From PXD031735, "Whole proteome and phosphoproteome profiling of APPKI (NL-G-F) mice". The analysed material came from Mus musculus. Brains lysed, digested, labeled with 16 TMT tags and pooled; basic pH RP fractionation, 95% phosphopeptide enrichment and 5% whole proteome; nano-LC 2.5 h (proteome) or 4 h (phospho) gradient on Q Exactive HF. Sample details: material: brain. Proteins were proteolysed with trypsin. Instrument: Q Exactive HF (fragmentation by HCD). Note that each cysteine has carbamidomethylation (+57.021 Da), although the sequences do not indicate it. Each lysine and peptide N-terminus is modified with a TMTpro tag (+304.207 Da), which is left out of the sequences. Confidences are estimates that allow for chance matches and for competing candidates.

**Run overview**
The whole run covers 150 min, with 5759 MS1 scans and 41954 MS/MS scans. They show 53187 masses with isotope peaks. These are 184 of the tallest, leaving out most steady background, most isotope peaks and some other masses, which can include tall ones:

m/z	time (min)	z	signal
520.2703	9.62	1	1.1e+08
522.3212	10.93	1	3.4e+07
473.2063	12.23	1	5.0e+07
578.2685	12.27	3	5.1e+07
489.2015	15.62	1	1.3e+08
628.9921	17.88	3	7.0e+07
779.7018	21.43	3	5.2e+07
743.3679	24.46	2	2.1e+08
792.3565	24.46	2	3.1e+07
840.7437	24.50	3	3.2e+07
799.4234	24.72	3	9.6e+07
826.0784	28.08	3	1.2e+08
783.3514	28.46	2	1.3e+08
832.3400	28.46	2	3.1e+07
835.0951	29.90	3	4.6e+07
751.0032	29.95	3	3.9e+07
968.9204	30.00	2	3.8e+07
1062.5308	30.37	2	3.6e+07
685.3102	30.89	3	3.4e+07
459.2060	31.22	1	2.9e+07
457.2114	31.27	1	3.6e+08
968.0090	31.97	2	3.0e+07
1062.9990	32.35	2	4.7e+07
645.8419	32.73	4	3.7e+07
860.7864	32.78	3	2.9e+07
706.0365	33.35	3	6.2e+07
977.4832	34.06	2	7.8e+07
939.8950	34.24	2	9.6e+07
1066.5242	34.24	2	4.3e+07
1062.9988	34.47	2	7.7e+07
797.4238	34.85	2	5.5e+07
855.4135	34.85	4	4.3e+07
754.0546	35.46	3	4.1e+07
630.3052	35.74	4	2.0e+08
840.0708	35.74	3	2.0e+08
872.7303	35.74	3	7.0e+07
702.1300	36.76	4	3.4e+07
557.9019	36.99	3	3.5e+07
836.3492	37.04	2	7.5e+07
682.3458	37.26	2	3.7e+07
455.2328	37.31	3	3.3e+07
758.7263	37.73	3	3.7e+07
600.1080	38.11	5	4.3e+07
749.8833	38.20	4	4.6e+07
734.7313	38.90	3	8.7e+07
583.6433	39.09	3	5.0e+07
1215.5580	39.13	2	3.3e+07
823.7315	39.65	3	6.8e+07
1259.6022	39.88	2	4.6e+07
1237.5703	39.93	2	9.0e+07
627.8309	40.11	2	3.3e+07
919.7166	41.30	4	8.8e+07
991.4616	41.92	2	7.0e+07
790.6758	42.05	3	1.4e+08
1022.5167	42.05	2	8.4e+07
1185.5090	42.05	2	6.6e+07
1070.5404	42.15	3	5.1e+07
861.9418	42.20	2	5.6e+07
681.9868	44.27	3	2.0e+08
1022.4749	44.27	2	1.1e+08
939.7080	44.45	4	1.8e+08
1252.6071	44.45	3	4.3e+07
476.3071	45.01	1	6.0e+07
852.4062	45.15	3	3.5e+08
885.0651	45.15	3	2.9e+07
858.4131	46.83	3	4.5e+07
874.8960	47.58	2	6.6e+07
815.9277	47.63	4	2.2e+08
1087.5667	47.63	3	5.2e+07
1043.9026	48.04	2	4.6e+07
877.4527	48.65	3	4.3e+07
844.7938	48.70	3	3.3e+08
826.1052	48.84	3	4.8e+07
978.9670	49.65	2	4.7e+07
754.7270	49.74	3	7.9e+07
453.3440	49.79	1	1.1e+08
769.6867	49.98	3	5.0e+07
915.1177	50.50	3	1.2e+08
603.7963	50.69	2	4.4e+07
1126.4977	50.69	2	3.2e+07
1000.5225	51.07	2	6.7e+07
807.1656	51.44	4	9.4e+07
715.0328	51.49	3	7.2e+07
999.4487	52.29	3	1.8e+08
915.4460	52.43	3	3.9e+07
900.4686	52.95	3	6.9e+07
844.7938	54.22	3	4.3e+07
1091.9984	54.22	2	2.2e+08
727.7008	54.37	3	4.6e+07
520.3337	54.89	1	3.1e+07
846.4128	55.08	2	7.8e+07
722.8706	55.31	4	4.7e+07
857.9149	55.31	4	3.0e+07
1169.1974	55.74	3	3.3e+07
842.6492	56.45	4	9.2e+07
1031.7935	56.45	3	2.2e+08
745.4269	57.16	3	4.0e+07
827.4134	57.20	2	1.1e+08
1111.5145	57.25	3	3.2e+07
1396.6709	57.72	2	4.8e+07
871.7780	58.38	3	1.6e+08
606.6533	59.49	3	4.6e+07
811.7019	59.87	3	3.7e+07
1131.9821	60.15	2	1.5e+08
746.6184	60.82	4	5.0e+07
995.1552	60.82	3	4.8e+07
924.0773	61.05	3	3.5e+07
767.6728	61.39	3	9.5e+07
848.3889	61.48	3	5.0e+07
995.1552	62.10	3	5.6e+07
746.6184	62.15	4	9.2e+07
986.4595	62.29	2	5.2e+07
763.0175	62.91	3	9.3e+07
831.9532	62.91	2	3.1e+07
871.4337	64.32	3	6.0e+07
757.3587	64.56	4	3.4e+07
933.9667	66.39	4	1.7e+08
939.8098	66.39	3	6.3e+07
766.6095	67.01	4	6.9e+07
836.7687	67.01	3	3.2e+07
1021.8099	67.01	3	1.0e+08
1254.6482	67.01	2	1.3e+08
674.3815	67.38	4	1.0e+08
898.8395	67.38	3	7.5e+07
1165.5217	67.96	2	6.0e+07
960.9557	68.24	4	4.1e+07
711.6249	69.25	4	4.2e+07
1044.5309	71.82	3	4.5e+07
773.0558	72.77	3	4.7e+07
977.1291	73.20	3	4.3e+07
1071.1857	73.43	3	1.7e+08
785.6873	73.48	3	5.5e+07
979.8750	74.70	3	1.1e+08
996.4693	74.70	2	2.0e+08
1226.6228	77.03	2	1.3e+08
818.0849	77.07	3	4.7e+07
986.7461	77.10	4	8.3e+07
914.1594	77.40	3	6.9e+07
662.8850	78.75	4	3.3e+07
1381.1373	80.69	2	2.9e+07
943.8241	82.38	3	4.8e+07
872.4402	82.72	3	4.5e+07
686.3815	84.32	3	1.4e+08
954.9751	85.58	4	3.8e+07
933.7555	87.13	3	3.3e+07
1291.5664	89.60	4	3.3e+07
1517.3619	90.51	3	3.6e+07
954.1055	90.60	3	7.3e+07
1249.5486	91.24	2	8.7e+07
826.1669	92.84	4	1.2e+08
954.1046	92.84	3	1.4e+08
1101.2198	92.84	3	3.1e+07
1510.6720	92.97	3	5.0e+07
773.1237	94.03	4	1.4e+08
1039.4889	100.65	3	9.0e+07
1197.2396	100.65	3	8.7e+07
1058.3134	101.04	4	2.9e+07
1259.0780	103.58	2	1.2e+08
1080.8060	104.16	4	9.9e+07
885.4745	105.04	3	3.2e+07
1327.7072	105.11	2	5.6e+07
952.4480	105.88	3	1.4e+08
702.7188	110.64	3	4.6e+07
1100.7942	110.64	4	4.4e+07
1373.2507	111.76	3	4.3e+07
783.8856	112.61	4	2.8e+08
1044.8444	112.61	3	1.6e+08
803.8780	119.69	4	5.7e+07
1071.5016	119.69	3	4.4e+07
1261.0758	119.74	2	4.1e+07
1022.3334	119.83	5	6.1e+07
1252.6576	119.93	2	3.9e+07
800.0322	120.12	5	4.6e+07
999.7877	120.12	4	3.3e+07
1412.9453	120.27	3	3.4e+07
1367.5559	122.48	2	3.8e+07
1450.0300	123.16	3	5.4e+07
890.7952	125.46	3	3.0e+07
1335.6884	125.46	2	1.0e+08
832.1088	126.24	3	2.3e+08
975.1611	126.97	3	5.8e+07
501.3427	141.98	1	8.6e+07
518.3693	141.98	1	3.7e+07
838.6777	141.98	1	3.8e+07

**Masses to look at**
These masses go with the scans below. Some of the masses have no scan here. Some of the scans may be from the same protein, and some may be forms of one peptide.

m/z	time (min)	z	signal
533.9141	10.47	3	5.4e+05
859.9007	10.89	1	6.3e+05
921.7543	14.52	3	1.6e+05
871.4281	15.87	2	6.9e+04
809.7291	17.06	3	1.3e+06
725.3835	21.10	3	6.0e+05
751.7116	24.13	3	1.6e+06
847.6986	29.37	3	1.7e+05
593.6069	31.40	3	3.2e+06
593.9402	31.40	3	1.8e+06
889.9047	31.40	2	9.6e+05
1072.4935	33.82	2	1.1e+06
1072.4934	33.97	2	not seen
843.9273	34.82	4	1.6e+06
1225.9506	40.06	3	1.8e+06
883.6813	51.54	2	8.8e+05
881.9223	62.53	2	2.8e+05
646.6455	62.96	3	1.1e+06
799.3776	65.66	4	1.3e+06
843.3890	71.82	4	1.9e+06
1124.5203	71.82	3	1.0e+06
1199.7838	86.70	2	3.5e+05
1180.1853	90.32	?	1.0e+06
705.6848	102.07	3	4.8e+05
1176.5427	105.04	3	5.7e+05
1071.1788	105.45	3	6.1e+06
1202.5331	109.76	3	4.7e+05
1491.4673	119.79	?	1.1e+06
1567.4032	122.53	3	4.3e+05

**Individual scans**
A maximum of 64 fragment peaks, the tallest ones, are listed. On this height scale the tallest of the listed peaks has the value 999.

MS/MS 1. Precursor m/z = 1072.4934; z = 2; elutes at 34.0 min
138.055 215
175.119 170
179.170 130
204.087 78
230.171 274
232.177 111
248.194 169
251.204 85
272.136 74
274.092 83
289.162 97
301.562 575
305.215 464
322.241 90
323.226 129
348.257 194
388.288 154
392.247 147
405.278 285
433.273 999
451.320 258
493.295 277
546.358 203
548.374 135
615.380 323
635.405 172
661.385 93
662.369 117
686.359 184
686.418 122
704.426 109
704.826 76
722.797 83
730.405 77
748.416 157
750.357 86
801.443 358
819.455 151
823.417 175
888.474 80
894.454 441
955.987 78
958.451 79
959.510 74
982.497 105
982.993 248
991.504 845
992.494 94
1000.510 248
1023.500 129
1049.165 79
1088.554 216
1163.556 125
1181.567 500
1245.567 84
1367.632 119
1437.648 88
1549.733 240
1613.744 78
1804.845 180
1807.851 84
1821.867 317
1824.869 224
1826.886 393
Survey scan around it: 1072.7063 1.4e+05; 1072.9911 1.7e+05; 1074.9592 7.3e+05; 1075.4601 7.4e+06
Candidates: {"QLS[+79.9663]ADSAEAHSLNM[+15.9949]NR": "55%", "QLSADS[+79.9663]AEAHSLNM[+15.9949]NR": "40%"}
Fragments explained for the first candidate: y1 (175.119); y2 (289.162); y6 (750.357); y8 (958.451); y11 (1245.567); b1 (433.273); b2 (546.358); y2-NH3 (272.136); y6-CH4SO (686.359); y7-CH4SO (823.417); y8-CH4SO (894.454); y11-CH4SO (1181.567); y13-CH4SO (1367.632); y15-H3PO4 (1613.744); b3-H3PO4 (615.380); b4-H3PO4 (686.418); b5-H3PO4 (801.443); b6-H3PO4 (888.474); b7-H3PO4 (959.510); b8-H3PO4 (1088.554); a1 (405.278); precursor-H3PO4++ (1023.500); whole tag (305.215)

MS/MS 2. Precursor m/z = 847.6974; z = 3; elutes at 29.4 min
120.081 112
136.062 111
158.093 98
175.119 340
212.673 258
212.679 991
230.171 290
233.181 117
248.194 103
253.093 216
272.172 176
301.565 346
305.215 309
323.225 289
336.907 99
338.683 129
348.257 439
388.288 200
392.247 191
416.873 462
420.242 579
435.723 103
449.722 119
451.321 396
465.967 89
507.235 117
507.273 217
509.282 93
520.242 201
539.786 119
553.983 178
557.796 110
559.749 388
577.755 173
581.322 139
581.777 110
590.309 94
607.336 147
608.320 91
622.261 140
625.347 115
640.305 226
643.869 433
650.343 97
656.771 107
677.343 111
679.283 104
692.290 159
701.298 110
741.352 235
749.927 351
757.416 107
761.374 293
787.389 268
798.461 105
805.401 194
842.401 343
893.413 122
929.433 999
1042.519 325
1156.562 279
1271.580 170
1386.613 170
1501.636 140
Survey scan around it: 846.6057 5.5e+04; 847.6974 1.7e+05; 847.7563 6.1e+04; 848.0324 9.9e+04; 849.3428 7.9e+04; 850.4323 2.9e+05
Candidates: {"DSTS[+79.9663]QHDDDNISTTSGFSSR": "95%"}
Peaks accounted for: y1 (175.119); y6 (640.305); y7 (741.352); y8 (842.401); y9 (929.433); y10 (1042.519); y11 (1156.562); y12 (1271.580); y13 (1386.613); y14 (1501.636); b1 (420.242); b2 (507.273); b3 (608.320); y1-NH3 (158.093); b3-H2O (590.309); b4-H3PO4 (677.343); b5-H3PO4 (805.401); b10-H3PO4++ (701.298); a1 (392.247); imm. F (120.081); whole tag (305.215)

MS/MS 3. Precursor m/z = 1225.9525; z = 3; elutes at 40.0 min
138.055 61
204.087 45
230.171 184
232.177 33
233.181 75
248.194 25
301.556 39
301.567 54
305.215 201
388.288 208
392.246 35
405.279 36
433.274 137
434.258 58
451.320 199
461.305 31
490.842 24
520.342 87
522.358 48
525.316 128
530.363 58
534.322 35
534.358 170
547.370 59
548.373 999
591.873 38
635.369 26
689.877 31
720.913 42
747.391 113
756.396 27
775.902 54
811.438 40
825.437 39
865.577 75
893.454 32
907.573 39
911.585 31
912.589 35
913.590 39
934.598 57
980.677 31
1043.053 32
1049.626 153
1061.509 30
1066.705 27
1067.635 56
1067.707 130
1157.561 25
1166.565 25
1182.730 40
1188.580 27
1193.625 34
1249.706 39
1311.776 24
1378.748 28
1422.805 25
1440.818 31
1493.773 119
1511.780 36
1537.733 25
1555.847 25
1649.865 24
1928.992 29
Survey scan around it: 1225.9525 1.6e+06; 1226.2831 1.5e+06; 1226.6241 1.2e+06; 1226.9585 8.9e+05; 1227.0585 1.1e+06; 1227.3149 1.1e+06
Candidates: {"QKS[+79.9663]DAEEDGVTGSQDEEDSKPK": "99%"}
Peaks accounted for: y1 (451.320); y2 (548.373); y3 (980.677); y3++ (490.842); y4 (1067.707); y4++ (534.358); y5 (1182.730); y5++ (591.873); y6 (1311.776); y7 (1440.818); y7++ (720.913); y8 (1555.847); y12 (1928.992); y14++ (1043.053); b1 (433.274); b2 (865.577); y2-H2O (530.363); y7-H2O (1422.805); b3-H3PO4 (934.598); b4-H3PO4 (1049.626); b4-H3PO4++ (525.316); b6-H3PO4 (1249.706); b7-H3PO4 (1378.748); b7-H3PO4++ (689.877); b8-H3PO4 (1493.773); b8-H3PO4++ (747.391); b9-H3PO4++ (775.902); b10-H3PO4 (1649.865); b10-H3PO4++ (825.437); a1 (405.279); int(SK) (520.342); int(DSK) (635.369); whole tag (305.215)

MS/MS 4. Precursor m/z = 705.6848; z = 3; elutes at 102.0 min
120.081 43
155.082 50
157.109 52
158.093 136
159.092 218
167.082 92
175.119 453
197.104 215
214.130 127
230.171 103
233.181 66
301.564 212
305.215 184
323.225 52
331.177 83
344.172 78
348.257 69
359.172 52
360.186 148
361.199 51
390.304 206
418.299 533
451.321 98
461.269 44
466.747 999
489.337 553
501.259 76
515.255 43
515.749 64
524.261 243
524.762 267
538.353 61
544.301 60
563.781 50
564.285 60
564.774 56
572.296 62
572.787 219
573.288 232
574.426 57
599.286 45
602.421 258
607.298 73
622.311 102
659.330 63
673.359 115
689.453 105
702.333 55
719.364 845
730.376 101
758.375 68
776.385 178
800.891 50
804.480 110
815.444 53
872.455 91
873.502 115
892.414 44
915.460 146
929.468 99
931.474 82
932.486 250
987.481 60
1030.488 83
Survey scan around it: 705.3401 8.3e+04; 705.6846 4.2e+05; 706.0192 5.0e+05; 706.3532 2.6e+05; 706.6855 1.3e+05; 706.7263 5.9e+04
Candidates: {"LALSDS[+79.9663]PDGRPGGFWR": "99%"}
Peaks accounted for: y1 (175.119); y2 (361.199); y5 (622.311); y6 (719.364); y6++ (360.186); y8 (932.486); y8++ (466.747); y9++ (524.261); y10++ (572.787); b1 (418.299); b2 (489.337); b3 (602.421); b4 (689.453); b5 (804.480); y1-H2O (157.109); y1-NH3 (158.093); y2-NH3 (344.172); y6-NH3 (702.333); y8-NH3 (915.460); y9-NH3 (1030.488); y9-H2O++ (515.255); y9-NH3++ (515.749); y10-H2O++ (563.781); y11-H3PO4++ (607.298); b6-H3PO4 (873.502); a1 (390.304); a3 (574.426); int(PG) (155.082); int(GR) (214.130); int(PGGF) (359.172); imm. F (120.081); imm. W (159.092); whole tag (305.215); y9++ iso1 (524.762); y10-H2O++ iso1 (564.285); y10++ iso1 (573.288)

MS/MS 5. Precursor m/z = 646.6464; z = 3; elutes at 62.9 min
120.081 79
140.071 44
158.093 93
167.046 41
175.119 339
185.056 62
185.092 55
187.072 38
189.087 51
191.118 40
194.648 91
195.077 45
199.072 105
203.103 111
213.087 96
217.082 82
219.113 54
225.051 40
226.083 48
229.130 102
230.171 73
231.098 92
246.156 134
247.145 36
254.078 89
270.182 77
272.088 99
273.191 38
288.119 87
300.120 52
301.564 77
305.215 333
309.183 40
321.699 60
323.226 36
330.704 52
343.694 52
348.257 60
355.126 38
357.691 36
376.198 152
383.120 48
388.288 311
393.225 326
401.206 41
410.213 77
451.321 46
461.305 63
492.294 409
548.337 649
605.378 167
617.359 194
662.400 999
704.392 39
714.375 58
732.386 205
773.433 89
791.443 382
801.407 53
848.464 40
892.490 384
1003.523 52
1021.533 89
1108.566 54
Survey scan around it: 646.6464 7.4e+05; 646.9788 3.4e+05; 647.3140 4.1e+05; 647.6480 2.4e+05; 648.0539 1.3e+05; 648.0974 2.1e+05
Candidates: unassigned

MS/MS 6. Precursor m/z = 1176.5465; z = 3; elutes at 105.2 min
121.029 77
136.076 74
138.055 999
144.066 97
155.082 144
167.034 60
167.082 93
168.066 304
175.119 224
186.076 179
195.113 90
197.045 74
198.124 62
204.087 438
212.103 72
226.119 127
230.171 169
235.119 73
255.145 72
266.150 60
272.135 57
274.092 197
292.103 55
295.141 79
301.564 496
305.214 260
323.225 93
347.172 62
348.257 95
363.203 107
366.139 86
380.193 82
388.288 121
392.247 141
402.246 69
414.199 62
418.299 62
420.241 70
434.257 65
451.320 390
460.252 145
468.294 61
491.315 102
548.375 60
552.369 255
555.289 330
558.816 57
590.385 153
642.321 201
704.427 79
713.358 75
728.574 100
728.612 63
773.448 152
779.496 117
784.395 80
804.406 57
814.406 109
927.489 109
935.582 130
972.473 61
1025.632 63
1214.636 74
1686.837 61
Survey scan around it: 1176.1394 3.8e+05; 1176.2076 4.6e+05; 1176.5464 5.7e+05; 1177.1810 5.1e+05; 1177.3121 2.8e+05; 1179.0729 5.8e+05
Candidates: {"SVVNS[+79.9663]PHHS[+79.9663]TQSDTCPLAQEEILEINR picked at isotope +2": "35%", "SVVNS[+79.9663]PHHST[+79.9663]QSDTCPLAQEEILEINR picked at isotope +2": "20%", "SVVNS[+79.9663]PHHSTQS[+79.9663]DTCPLAQEEILEINR picked at isotope +2": "20%", "SVVNS[+79.9663]PHHSTQSDT[+79.9663]CPLAQEEILEINR picked at isotope +2": "10%"}
Fragments explained for the first candidate: y1 (175.119); y3 (402.246); y4++ (266.150); y10 (1214.636); b1 (392.247); b2 (491.315); b3 (590.385); b4 (704.427); y2-NH3 (272.135); y13-NH3++ (784.395); b5-H3PO4 (773.448); whole tag (305.214)

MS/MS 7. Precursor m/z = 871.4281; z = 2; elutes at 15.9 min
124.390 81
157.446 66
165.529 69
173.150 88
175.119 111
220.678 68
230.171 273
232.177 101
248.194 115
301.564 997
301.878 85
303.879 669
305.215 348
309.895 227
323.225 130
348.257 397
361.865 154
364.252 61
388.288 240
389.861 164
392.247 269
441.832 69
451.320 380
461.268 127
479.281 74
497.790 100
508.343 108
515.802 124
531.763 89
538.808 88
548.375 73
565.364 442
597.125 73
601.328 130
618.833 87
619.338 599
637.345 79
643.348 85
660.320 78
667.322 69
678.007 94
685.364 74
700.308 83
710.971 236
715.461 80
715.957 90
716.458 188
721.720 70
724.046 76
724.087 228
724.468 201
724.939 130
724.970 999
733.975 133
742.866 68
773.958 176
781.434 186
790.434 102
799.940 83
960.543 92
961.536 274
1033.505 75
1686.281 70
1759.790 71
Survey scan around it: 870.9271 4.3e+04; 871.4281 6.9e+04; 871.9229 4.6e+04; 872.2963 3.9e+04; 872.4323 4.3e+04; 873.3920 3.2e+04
Candidates: {"SSGT[+79.9663]PTM[+15.9949]NGGK picked at isotope +1": "35%", "SSGTPT[+79.9663]M[+15.9949]NGGK picked at isotope +1": "30%", "SSGTPT[+79.9663]M[+15.9949]N[+0.9840]GGK": "10%"}
Fragments explained for the first candidate: y1 (451.320); y2 (508.343); y3 (565.364); b1 (392.247); b2 (479.281); y7-CH4SO (960.543); b2-H2O (461.268); b4-H3PO4 (619.338); a1 (364.252); whole tag (305.215)

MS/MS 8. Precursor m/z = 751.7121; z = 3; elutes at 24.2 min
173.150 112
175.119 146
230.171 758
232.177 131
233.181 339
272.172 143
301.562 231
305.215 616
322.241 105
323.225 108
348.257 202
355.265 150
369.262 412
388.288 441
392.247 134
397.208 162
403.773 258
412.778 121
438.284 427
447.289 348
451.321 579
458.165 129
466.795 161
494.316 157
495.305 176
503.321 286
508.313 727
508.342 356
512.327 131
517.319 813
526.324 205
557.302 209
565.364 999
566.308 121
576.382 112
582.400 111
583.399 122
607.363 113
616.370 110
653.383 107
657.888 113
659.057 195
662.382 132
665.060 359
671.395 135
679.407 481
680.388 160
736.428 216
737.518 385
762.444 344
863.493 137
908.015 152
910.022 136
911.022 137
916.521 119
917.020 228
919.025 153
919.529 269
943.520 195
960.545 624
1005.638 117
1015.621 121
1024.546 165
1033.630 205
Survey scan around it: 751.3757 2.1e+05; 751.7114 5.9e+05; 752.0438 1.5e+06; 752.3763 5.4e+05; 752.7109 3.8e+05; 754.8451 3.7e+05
Candidates: {"KSS[+79.9663]GT[+79.9663]PTM[+15.9949]NGGK": "70%", "KS[+79.9663]SGT[+79.9663]PTM[+15.9949]NGGK": "25%"}
Fragments explained for the first candidate: y1 (451.321); y2 (508.342); y3 (565.364); y4 (679.407); y7 (1024.546); b1 (737.518); b1++ (369.262); b2++ (412.778); y4-NH3 (662.382); y5-CH4SO (762.444); y6-CH4SO (863.493); y7-CH4SO (960.545); b2-H2O++ (403.773); b3-H3PO4++ (447.289); b5-H3PO4++ (566.308); whole tag (305.215)

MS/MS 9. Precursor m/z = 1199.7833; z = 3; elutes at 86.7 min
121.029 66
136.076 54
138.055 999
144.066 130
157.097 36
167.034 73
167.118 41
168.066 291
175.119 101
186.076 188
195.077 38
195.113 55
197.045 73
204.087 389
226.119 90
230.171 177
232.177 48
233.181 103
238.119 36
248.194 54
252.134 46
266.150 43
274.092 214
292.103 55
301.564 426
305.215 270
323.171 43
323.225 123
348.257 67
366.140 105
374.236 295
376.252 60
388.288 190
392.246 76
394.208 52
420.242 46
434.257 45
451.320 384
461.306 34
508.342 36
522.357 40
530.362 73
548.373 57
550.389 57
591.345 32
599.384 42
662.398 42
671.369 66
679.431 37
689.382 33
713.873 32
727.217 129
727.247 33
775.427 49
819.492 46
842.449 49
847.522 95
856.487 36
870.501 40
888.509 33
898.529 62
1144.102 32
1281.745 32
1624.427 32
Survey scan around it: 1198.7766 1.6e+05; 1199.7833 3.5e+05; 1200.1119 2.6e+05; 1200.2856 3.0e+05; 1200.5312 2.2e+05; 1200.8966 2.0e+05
Candidates: not identified

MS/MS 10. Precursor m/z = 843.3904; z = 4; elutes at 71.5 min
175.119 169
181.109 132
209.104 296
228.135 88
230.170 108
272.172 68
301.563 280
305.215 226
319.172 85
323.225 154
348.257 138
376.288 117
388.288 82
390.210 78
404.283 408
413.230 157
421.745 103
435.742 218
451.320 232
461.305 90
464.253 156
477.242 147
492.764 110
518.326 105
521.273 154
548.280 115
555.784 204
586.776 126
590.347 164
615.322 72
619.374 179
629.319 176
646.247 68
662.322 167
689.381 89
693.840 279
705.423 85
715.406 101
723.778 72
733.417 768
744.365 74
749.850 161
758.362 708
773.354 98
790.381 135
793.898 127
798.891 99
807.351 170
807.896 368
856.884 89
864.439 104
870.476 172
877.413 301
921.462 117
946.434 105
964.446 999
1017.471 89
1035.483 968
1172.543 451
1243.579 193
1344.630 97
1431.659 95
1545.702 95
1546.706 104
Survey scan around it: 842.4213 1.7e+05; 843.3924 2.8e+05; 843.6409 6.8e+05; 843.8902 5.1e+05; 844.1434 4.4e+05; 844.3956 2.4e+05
Candidates: {"VGGTNHGGGS[+79.9663]FEEVLNSTAHASSQNASAGSR": "99%"}
Peaks accounted for: y1 (175.119); y3 (319.172); y4 (390.210); y5 (477.242); y6 (548.280); y7 (662.322); y8 (790.381); y9 (877.413); y10 (964.446); y11 (1035.483); y12 (1172.543); y12++ (586.776); y13 (1243.579); y14 (1344.630); y15 (1431.659); y16 (1545.702); y16++ (773.354); b1 (404.283); b2 (461.305); b3 (518.326); b4 (619.374); b5 (733.417); b6 (870.476); b6++ (435.742); b7++ (464.253); b8++ (492.764); b9++ (521.273); b13++ (807.351); b14++ (856.884); y10-H2O (946.434); y11-H2O (1017.471); b5-H2O (715.406); b10-H3PO4++ (555.784); b11-H3PO4++ (629.319); b12-H3PO4++ (693.840); b13-H3PO4++ (758.362); b14-H3PO4++ (807.896); b15-H3PO4++ (864.439); b16-H3PO4++ (921.462); a1 (376.288); a5 (705.423); int(AH-CO) (181.109); int(AH) (209.104); int(LN) (228.135); whole tag (305.215); y16 iso1 (1546.706)

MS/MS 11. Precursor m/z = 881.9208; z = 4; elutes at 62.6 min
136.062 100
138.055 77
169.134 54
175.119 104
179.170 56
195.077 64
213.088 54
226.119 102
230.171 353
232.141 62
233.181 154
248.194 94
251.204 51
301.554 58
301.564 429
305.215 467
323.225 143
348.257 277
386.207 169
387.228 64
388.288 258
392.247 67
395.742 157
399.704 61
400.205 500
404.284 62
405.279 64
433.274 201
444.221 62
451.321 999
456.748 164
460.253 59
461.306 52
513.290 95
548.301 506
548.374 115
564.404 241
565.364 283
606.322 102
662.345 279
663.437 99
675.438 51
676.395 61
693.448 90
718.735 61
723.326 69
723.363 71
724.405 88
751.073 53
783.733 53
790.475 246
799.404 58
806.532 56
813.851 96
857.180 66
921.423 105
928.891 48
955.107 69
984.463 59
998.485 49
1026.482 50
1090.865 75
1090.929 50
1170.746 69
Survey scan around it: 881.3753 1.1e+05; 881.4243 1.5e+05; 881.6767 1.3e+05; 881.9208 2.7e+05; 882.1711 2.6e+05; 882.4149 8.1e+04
Candidates: {"NGADHLLADAYSGHDGS[+79.9663]PEM[+15.9949]QPAPQNK": "60%", "NGADHLLADAYS[+79.9663]GHDGSPEM[+15.9949]QPAPQNK": "15%", "NGADHLLADAY[+79.9663]SGHDGSPEM[+15.9949]QPAPQNK": "15%"}
Fragments explained for the first candidate: y1 (451.321); y2 (565.364); y4 (790.475); y4++ (395.742); y23+++ (955.107); b4 (662.345); b5 (799.404); b5++ (400.205); b6++ (456.748); b7++ (513.290); b9++ (606.322); y3-NH3 (676.395); y4-NH3++ (387.228); b17-H3PO4++ (984.463); whole tag (305.215)

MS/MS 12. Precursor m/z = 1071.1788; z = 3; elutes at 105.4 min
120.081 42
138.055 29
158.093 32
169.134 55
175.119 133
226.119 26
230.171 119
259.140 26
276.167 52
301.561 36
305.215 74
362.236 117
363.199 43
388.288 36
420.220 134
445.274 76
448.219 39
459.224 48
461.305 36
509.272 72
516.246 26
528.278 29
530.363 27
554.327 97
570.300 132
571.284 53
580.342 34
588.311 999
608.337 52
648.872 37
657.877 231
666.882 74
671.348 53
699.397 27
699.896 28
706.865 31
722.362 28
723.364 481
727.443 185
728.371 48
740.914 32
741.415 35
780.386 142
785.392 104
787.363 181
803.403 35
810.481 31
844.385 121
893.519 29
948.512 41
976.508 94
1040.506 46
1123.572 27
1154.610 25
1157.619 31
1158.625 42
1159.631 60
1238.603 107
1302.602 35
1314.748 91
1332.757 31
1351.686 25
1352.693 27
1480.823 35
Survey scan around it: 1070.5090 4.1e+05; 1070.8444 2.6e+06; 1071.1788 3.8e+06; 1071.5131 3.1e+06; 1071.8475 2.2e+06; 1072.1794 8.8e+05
Candidates: {"GM[+15.9949]YDGPVFDLTTT[+79.9663]PKGGT[+79.9663]PAGSTR picked at isotope +1": "75%", "GM[+15.9949]YDGPVFDLT[+79.9663]TTPKGGT[+79.9663]PAGSTR picked at isotope +1": "10%", "GM[+15.9949]YDGPVFDLTT[+79.9663]TPKGGT[+79.9663]PAGSTR picked at isotope +1": "10%"}
Fragments explained for the first candidate: y1 (175.119); y2 (276.167); y3 (363.199); y4 (420.220); y6 (588.311); y11++ (706.865); b1 (362.236); b2 (509.272); b4 (787.363); b5 (844.385); b7 (1040.506); b9 (1302.602); y1-NH3 (158.093); y2-NH3 (259.140); y6-H2O (570.300); y6-NH3 (571.284); y7-H3PO4 (671.348); y8-H3PO4 (728.371); y9-H3PO4 (785.392); y11-H3PO4 (1314.748); y11-H3PO4++ (657.877); b2-CH4SO (445.274); b3-CH4SO (608.337); b4-CH4SO (723.364); b5-CH4SO (780.386); b7-CH4SO (976.508); b8-CH4SO (1123.572); b9-CH4SO (1238.603); b10-CH4SO (1351.686); int(PAG) (226.119); int(PVFD) (459.224); int(PK) (530.363); imm. F (120.081); whole tag (305.215); b10-CH4SO iso1 (1352.693)

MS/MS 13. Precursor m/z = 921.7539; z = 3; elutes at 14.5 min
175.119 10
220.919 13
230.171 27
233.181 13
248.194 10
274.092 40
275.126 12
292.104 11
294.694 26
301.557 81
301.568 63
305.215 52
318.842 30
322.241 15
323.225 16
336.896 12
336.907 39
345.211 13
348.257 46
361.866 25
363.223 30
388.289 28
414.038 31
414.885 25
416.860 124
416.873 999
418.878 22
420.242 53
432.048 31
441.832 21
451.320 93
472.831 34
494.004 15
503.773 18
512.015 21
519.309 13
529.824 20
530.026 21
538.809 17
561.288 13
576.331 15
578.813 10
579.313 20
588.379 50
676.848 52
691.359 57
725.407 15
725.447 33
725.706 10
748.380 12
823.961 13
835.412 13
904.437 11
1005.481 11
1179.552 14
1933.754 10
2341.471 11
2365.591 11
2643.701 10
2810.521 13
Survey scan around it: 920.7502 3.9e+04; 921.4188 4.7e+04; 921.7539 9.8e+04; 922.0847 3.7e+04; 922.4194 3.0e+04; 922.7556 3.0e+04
Candidates: {"DVGDGSSTSSTGSTDS[+79.9663]PDHHK picked at isotope +1": "95%"}
Peaks accounted for: y1 (451.320); y2 (588.379); y2++ (294.694); y3++ (363.223); b1 (420.242); b2 (519.309); b3 (576.331); b4 (691.359); b5 (748.380); b6 (835.412); y6-H3PO4++ (503.773); y7-H3PO4++ (561.288); b7-H2O (904.437); b8-H2O (1005.481); b10-H2O (1179.552); whole tag (305.215)

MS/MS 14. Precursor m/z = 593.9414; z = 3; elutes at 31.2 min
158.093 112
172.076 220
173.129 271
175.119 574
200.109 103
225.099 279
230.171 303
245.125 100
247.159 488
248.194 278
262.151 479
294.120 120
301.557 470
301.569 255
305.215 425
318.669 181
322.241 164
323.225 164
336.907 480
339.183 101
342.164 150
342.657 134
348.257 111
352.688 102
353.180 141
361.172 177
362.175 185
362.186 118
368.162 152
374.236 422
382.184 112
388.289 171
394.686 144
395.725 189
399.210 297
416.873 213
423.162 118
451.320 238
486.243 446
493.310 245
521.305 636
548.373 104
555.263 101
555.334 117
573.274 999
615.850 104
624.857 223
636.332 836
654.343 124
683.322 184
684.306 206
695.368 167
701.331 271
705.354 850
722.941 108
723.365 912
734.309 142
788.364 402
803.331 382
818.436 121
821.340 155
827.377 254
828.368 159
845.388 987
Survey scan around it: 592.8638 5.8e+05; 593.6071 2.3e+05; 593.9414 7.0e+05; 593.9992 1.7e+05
Candidates: {"S[+79.9663]FDSLGSQSSHSR picked at isotope +1": "99%"}
Peaks accounted for: y1 (175.119); y2 (262.151); y3 (399.210); y3++ (200.109); y4 (486.243); y5 (573.274); y6 (701.331); y7 (788.364); y7++ (394.686); y8 (845.388); b3 (734.309); b4 (821.340); y1-NH3 (158.093); y2-NH3 (245.125); y3-NH3 (382.184); y5-H2O (555.263); y6-H2O (683.322); y6-NH3 (684.306); y6-H2O++ (342.164); y6-NH3++ (342.657); y8-H2O (827.377); y8-NH3 (828.368); b2-H3PO4 (521.305); b3-H3PO4 (636.332); b4-H3PO4 (723.365); b4-H2O (803.331); int(SH) (225.099); whole tag (305.215)

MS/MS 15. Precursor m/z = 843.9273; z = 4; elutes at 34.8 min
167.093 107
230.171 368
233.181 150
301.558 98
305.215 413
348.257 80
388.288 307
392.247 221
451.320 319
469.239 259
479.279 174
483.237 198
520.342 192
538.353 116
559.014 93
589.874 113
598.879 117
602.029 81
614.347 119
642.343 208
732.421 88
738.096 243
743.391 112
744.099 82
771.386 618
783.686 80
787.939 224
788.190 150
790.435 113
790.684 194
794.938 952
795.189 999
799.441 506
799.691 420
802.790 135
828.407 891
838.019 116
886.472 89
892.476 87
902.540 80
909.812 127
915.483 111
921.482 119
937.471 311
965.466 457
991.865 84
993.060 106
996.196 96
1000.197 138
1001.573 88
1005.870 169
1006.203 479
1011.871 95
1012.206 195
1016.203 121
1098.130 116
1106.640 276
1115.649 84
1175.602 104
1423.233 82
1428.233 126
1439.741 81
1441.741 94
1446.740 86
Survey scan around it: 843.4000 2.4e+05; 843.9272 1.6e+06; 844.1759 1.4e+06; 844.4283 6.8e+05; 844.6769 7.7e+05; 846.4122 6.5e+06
Candidates: {"SSYEGHPLS[+79.9663]EERRPS[+79.9663]PKESK": "60%", "SSYEGHPLSEERRPS[+79.9663]PKES[+79.9663]K": "20%", "SSYEGHPLS[+79.9663]EERRPSPKES[+79.9663]K": "15%"}
Fragments explained for the first candidate: y1 (451.320); y2 (538.353); y5++ (598.879); b1 (392.247); b2 (479.279); b3 (642.343); b4 (771.386); b5 (828.407); b6 (965.466); b6++ (483.237); b8 (1175.602); y2-H2O (520.342); y5-H2O++ (589.874); y9-H3PO4++ (838.019); y10-H3PO4++ (902.540); a3 (614.347); a4 (743.391); a6 (937.471); whole tag (305.215)

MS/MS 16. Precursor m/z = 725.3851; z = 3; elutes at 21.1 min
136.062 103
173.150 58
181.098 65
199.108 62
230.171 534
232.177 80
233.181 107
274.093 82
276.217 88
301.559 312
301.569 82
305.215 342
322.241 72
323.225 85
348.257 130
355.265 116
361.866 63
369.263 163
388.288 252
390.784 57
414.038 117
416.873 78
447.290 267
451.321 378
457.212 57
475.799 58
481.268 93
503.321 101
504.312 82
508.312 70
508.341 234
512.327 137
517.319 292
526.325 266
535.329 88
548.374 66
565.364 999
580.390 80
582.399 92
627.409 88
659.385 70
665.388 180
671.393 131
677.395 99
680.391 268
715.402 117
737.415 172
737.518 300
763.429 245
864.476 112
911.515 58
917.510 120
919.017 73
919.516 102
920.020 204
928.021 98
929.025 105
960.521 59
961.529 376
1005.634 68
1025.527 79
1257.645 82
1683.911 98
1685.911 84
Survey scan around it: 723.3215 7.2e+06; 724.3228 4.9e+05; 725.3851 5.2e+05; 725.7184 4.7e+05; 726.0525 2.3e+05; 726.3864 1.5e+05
Candidates: no reliable match

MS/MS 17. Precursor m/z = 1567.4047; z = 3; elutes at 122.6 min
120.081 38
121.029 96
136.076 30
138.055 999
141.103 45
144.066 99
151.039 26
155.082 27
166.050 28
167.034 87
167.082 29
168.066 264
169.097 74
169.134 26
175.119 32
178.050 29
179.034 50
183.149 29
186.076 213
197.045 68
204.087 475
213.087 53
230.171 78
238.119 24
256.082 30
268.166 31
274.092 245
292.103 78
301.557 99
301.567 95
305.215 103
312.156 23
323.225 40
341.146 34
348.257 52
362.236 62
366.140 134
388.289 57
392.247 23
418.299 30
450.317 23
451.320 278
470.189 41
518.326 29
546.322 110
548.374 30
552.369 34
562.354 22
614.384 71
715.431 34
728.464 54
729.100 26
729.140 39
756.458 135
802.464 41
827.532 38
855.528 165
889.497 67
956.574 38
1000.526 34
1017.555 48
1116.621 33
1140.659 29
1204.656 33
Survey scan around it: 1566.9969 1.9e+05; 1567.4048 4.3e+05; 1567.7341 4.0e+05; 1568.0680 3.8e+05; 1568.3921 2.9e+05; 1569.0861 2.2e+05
Candidates: {"GPSPLVTM[+15.9949]TPAVPAVT[+79.9663]PVDEES[+79.9663]SDGEPDQEAVQSSTYK": "30%", "GPSPLVTM[+15.9949]TPAVPAVT[+79.9663]PVDEESS[+79.9663]DGEPDQEAVQSSTYK": "30%", "GPSPLVTM[+15.9949]T[+79.9663]PAVPAVT[+79.9663]PVDEESSDGEPDQEAVQSSTYK": "10%", "GPSPLVTM[+15.9949]TPAVPAVTPVDEES[+79.9663]S[+79.9663]DGEPDQEAVQSSTYK": "10%"}
Fragments explained for the first candidate: y1 (451.320); y2 (614.384); y3 (715.431); y4 (802.464); y5 (889.497); y6 (1017.555); y7 (1116.621); b1 (362.236); b3 (546.322); b5 (756.458); b6 (855.528); b7 (956.574); b9 (1204.656); y6-NH3 (1000.526); b9-CH4SO (1140.659); a3 (518.326); a5 (728.464); a6 (827.532); int(PAV) (268.166); int(PVD) (312.156); int(PDQ) (341.146); int(EPDQ) (470.189); imm. Y (136.076); whole tag (305.215)

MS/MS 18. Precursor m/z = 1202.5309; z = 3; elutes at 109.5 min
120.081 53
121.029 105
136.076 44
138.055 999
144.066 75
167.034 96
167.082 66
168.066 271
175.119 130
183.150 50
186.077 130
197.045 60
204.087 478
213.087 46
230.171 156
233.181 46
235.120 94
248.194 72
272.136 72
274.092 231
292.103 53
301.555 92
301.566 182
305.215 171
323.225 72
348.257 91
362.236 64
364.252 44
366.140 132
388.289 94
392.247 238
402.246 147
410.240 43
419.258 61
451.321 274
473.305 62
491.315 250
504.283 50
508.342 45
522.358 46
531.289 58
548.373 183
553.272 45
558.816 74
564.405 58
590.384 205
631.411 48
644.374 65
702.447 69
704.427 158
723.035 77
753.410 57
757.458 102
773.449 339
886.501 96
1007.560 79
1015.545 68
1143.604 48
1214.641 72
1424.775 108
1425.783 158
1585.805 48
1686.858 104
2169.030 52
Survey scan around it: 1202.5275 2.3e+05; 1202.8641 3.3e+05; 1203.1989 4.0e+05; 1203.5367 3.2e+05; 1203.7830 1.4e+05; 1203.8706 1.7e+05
Candidates: {"SVVNS[+79.9663]PHHS[+79.9663]TQS[+79.9663]DTCPLAQEEILEINR": "25%", "SVVNS[+79.9663]PHHS[+79.9663]T[+79.9663]QSDTCPLAQEEILEINR": "20%", "SVVNS[+79.9663]PHHS[+79.9663]TQSDT[+79.9663]CPLAQEEILEINR": "15%", "SVVNS[+79.9663]PHHST[+79.9663]QS[+79.9663]DTCPLAQEEILEINR": "15%"}
Fragments explained for the first candidate: y1 (175.119); y3 (402.246); y4 (531.289); y5 (644.374); y6 (757.458); y7 (886.501); y8 (1015.545); y9 (1143.604); y10 (1214.641); y12 (1424.775); b1 (392.247); b2 (491.315); b3 (590.384); b4 (704.427); b7++ (553.272); y2-NH3 (272.136); b2-H2O (473.305); b5-H3PO4 (773.449); b7-H3PO4 (1007.560); b7-H3PO4++ (504.283); a1 (364.252); int(PLAQ) (410.240); whole tag (305.215); y12 iso1 (1425.783)

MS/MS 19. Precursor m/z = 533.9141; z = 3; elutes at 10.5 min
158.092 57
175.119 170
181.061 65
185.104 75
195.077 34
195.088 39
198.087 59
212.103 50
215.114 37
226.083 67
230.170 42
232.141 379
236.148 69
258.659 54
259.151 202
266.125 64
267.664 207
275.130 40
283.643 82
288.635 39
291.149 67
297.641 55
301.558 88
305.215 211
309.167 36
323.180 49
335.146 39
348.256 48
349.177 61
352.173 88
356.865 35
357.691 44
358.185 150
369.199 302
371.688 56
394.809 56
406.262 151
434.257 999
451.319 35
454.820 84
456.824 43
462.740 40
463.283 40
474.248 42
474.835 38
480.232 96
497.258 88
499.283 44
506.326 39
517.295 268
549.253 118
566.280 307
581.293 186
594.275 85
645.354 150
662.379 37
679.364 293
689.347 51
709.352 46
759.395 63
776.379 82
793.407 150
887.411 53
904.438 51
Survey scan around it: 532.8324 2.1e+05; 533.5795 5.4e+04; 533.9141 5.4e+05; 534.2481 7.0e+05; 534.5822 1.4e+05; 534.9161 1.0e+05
Candidates: {"EM[+15.9949]QNLS[+79.9663]QHGR": "99%"}
Peaks accounted for: y1 (175.119); y2 (232.141); y3 (369.199); y3++ (185.104); y4 (497.258); b1 (434.257); b2 (581.293); b3 (709.352); y1-NH3 (158.092); y2-NH3 (215.114); y3-NH3 (352.173); y4-NH3 (480.232); y5-H3PO4 (566.280); y5-H3PO4++ (283.643); y6-H3PO4 (679.364); y7-H3PO4 (793.407); b2-CH4SO (517.295); b3-CH4SO (645.354); b4-CH4SO (759.395); a1 (406.262); int(HG) (195.088); int(QH) (266.125); whole tag (305.215)

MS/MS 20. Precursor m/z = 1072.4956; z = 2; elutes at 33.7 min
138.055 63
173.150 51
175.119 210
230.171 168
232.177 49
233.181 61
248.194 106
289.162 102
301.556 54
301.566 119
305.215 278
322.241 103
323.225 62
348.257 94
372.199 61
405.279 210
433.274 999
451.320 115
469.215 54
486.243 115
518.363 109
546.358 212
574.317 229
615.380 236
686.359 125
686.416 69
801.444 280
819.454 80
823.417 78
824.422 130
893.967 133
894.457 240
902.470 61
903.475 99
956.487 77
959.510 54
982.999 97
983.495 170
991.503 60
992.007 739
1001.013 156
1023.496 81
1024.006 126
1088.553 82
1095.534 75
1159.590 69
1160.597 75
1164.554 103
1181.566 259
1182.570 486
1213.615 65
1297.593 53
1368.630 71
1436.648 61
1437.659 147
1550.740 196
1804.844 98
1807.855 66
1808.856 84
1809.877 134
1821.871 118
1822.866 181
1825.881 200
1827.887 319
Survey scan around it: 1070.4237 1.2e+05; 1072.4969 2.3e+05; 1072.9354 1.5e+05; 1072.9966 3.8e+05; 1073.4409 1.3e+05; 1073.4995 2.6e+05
Candidates: {"QLS[+79.9663]ADSAEAHSLNM[+15.9949]NR": "60%", "QLSADS[+79.9663]AEAHSLNM[+15.9949]NR": "35%"}
Fragments explained for the first candidate: y1 (175.119); y2 (289.162); b1 (433.274); b2 (546.358); y3-CH4SO (372.199); y4-CH4SO (486.243); y6-CH4SO (686.359); y7-CH4SO (823.417); y8-CH4SO (894.457); y11-CH4SO (1181.566); b3-H3PO4 (615.380); b4-H3PO4 (686.416); b5-H3PO4 (801.444); b7-H3PO4 (959.510); b8-H3PO4 (1088.553); b9-H3PO4 (1159.590); a1 (405.279); a2 (518.363); precursor-H3PO4++ (1023.496); whole tag (305.215); precursor-H3PO4++ iso1 (1024.006); b9-H3PO4 iso1 (1160.597)

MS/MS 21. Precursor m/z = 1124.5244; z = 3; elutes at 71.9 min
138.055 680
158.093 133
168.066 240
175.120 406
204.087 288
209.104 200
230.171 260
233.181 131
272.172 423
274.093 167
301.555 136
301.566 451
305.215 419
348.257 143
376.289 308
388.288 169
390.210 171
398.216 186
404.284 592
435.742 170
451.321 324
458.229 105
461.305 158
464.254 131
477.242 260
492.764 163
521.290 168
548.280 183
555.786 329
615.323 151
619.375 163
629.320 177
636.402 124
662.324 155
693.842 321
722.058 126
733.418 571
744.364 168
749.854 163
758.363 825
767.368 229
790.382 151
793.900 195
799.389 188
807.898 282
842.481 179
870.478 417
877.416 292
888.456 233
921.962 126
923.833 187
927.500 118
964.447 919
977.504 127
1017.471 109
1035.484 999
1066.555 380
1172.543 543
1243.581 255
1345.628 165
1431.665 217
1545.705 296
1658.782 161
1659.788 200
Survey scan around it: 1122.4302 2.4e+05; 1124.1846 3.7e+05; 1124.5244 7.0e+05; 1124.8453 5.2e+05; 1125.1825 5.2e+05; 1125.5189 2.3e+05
Candidates: {"VGGTNHGGGS[+79.9663]FEEVLNSTAHASSQNASAGSR picked at isotope +1": "99%"}
Peaks accounted for: y1 (175.120); y4 (390.210); y5 (477.242); y6 (548.280); y7 (662.324); y8 (790.382); y9 (877.416); y10 (964.447); y11 (1035.484); y12 (1172.543); y13 (1243.581); y15 (1431.665); y16 (1545.705); y17 (1658.782); b1 (404.284); b2 (461.305); b4 (619.375); b5 (733.418); b6 (870.478); b6++ (435.742); b7 (927.500); b7++ (464.254); b8++ (492.764); y1-NH3 (158.093); y11-H2O (1017.471); b10-H3PO4++ (555.786); b11-H3PO4++ (629.320); b12-H3PO4++ (693.842); b13-H3PO4++ (758.363); b14-H3PO4++ (807.898); a1 (376.289); a6 (842.481); int(AH) (209.104); whole tag (305.215); y17 iso1 (1659.788)

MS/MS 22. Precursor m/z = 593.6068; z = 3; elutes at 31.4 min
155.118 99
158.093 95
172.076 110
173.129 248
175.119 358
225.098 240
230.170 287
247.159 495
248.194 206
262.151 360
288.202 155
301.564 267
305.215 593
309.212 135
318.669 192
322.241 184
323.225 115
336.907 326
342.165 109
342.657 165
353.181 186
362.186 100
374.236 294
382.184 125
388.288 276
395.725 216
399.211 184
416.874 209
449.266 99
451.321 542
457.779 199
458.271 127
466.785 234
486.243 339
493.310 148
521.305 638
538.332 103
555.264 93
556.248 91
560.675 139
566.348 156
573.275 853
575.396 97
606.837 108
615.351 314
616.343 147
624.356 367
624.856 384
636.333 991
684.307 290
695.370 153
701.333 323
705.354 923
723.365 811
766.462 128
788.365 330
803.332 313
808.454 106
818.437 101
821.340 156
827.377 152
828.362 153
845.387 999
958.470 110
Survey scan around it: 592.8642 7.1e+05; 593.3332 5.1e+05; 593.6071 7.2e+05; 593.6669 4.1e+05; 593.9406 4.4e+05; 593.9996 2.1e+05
Candidates: {"S[+79.9663]FDSLGSQSSHSR": "99%"}
Peaks accounted for: y1 (175.119); y2 (262.151); y3 (399.211); y4 (486.243); y5 (573.275); y6 (701.333); y7 (788.365); y8 (845.387); y9 (958.470); b4 (821.340); y1-NH3 (158.093); y3-NH3 (382.184); y5-H2O (555.264); y5-NH3 (556.248); y6-NH3 (684.307); y6-H2O++ (342.165); y6-NH3++ (342.657); y8-H2O (827.377); y8-NH3 (828.362); b2-H3PO4 (521.305); b3-H3PO4 (636.333); b4-H3PO4 (723.365); b4-H2O (803.332); int(SH) (225.098); whole tag (305.215)

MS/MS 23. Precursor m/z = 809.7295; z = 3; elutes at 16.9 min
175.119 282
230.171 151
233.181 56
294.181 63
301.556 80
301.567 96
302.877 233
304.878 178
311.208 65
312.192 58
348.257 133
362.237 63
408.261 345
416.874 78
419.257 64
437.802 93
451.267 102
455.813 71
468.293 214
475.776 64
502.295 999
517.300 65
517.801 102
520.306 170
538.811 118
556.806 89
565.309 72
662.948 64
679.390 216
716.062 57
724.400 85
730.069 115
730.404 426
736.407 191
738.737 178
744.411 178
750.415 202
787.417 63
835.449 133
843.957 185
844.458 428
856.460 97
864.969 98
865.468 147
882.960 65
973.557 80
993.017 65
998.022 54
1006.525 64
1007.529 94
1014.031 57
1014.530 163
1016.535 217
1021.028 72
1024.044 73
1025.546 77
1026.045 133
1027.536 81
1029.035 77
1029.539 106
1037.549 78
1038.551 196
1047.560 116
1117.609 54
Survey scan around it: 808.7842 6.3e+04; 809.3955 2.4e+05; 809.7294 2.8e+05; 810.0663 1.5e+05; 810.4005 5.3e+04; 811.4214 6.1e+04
Candidates: {"GGT[+79.9663]PAGSTRGS[+79.9663]PTRPNPPVR picked at isotope +1": "50%", "GGT[+79.9663]PAGS[+79.9663]TRGSPTRPNPPVR picked at isotope +1": "10%", "GGTPAGS[+79.9663]TRGS[+79.9663]PTRPNPPVR picked at isotope +1": "10%", "GGT[+79.9663]PAGST[+79.9663]RGSPTRPNPPVR picked at isotope +1": "5%"}
Fragments explained for the first candidate: y1 (175.119); y4 (468.293); y6 (679.390); y9++ (517.300); b1 (362.237); b2 (419.257); y4-NH3 (451.267); y5-NH3 (565.309); y17-H3PO4++ (864.969); b3-H3PO4 (502.295); int(PPV) (294.181); y9++ iso1 (517.801); y17-H3PO4++ iso1 (865.468)

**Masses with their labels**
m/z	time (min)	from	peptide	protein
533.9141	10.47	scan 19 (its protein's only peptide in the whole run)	EM[+15.9949]QNLS[+79.9663]QHGR	Scamp1 (rests on one peptide)
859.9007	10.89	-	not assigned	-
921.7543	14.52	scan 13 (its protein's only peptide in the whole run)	DVGDGSSTSSTGSTDS[+79.9663]PDHHK picked at isotope +1	Ccdc85a (rests on one peptide)
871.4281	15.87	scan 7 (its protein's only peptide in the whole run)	SSGT[+79.9663]PTM[+15.9949]NGGK picked at isotope +1 (only a guess)	Fgf12, if the peptide is right (rests on one peptide)
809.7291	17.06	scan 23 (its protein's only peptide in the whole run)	GGT[+79.9663]PAGSTRGS[+79.9663]PTRPNPPVR picked at isotope +1 (uncertain)	Dpysl3, if the peptide is right (rests on one peptide)
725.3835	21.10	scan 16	not assigned	-
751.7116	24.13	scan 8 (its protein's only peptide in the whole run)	KSS[+79.9663]GT[+79.9663]PTM[+15.9949]NGGK (site uncertain)	Fgf12 (rests on one peptide)
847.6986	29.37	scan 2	DSTS[+79.9663]QHDDDNISTTSGFSSR	Nup153
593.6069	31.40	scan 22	S[+79.9663]FDSLGSQSSHSR	Arhgef7
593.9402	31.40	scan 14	S[+79.9663]FDSLGSQSSHSR picked at isotope +1	Arhgef7
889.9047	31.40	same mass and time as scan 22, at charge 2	S[+79.9663]FDSLGSQSSHSR	Arhgef7
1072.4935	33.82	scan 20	QLS[+79.9663]ADSAEAHSLNM[+15.9949]NR (site uncertain)	Sik3
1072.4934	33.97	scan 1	QLS[+79.9663]ADSAEAHSLNM[+15.9949]NR (site uncertain)	Sik3
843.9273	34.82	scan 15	SSYEGHPLS[+79.9663]EERRPS[+79.9663]PKESK (site uncertain)	Chgb
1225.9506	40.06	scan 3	QKS[+79.9663]DAEEDGVTGSQDEEDSKPK	Canx
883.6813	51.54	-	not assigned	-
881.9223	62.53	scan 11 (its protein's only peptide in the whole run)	NGADHLLADAYSGHDGS[+79.9663]PEM[+15.9949]QPAPQNK (site uncertain)	Nsmf (rests on one peptide)
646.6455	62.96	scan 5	not assigned	-
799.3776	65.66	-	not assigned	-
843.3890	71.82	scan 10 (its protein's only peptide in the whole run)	VGGTNHGGGS[+79.9663]FEEVLNSTAHASSQNASAGSR	Tpd52l1 (rests on one peptide)
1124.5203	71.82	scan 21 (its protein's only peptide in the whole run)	VGGTNHGGGS[+79.9663]FEEVLNSTAHASSQNASAGSR picked at isotope +1	Tpd52l1 (rests on one peptide)
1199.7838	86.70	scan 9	not assigned	-
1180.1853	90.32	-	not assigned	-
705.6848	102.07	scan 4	LALSDS[+79.9663]PDGRPGGFWR	Kcnc1
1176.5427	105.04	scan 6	SVVNS[+79.9663]PHHS[+79.9663]TQSDTCPLAQEEILEINR picked at isotope +2 (site uncertain)	Kcnc1
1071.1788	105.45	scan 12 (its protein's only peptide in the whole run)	GM[+15.9949]YDGPVFDLTTT[+79.9663]PKGGT[+79.9663]PAGSTR picked at isotope +1 (site uncertain)	Dpysl3 (rests on one peptide)
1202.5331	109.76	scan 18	SVVNS[+79.9663]PHHS[+79.9663]TQS[+79.9663]DTCPLAQEEILEINR (only a guess)	Kcnc1, if the peptide is right
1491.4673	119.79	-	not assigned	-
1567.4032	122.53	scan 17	GPSPLVTM[+15.9949]TPAVPAVT[+79.9663]PVDEES[+79.9663]SDGEPDQEAVQSSTYK (only a guess)	a variant or close relative of Sik3, if the peptide is right

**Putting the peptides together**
- Scans 4 and 6: 2 peptides of Voltage-gated potassium channel KCNC1 (Kcnc1, P15388). These scans cover residues 155-170 and 474-500 of its 511 residues. Scan 18 may belong here too.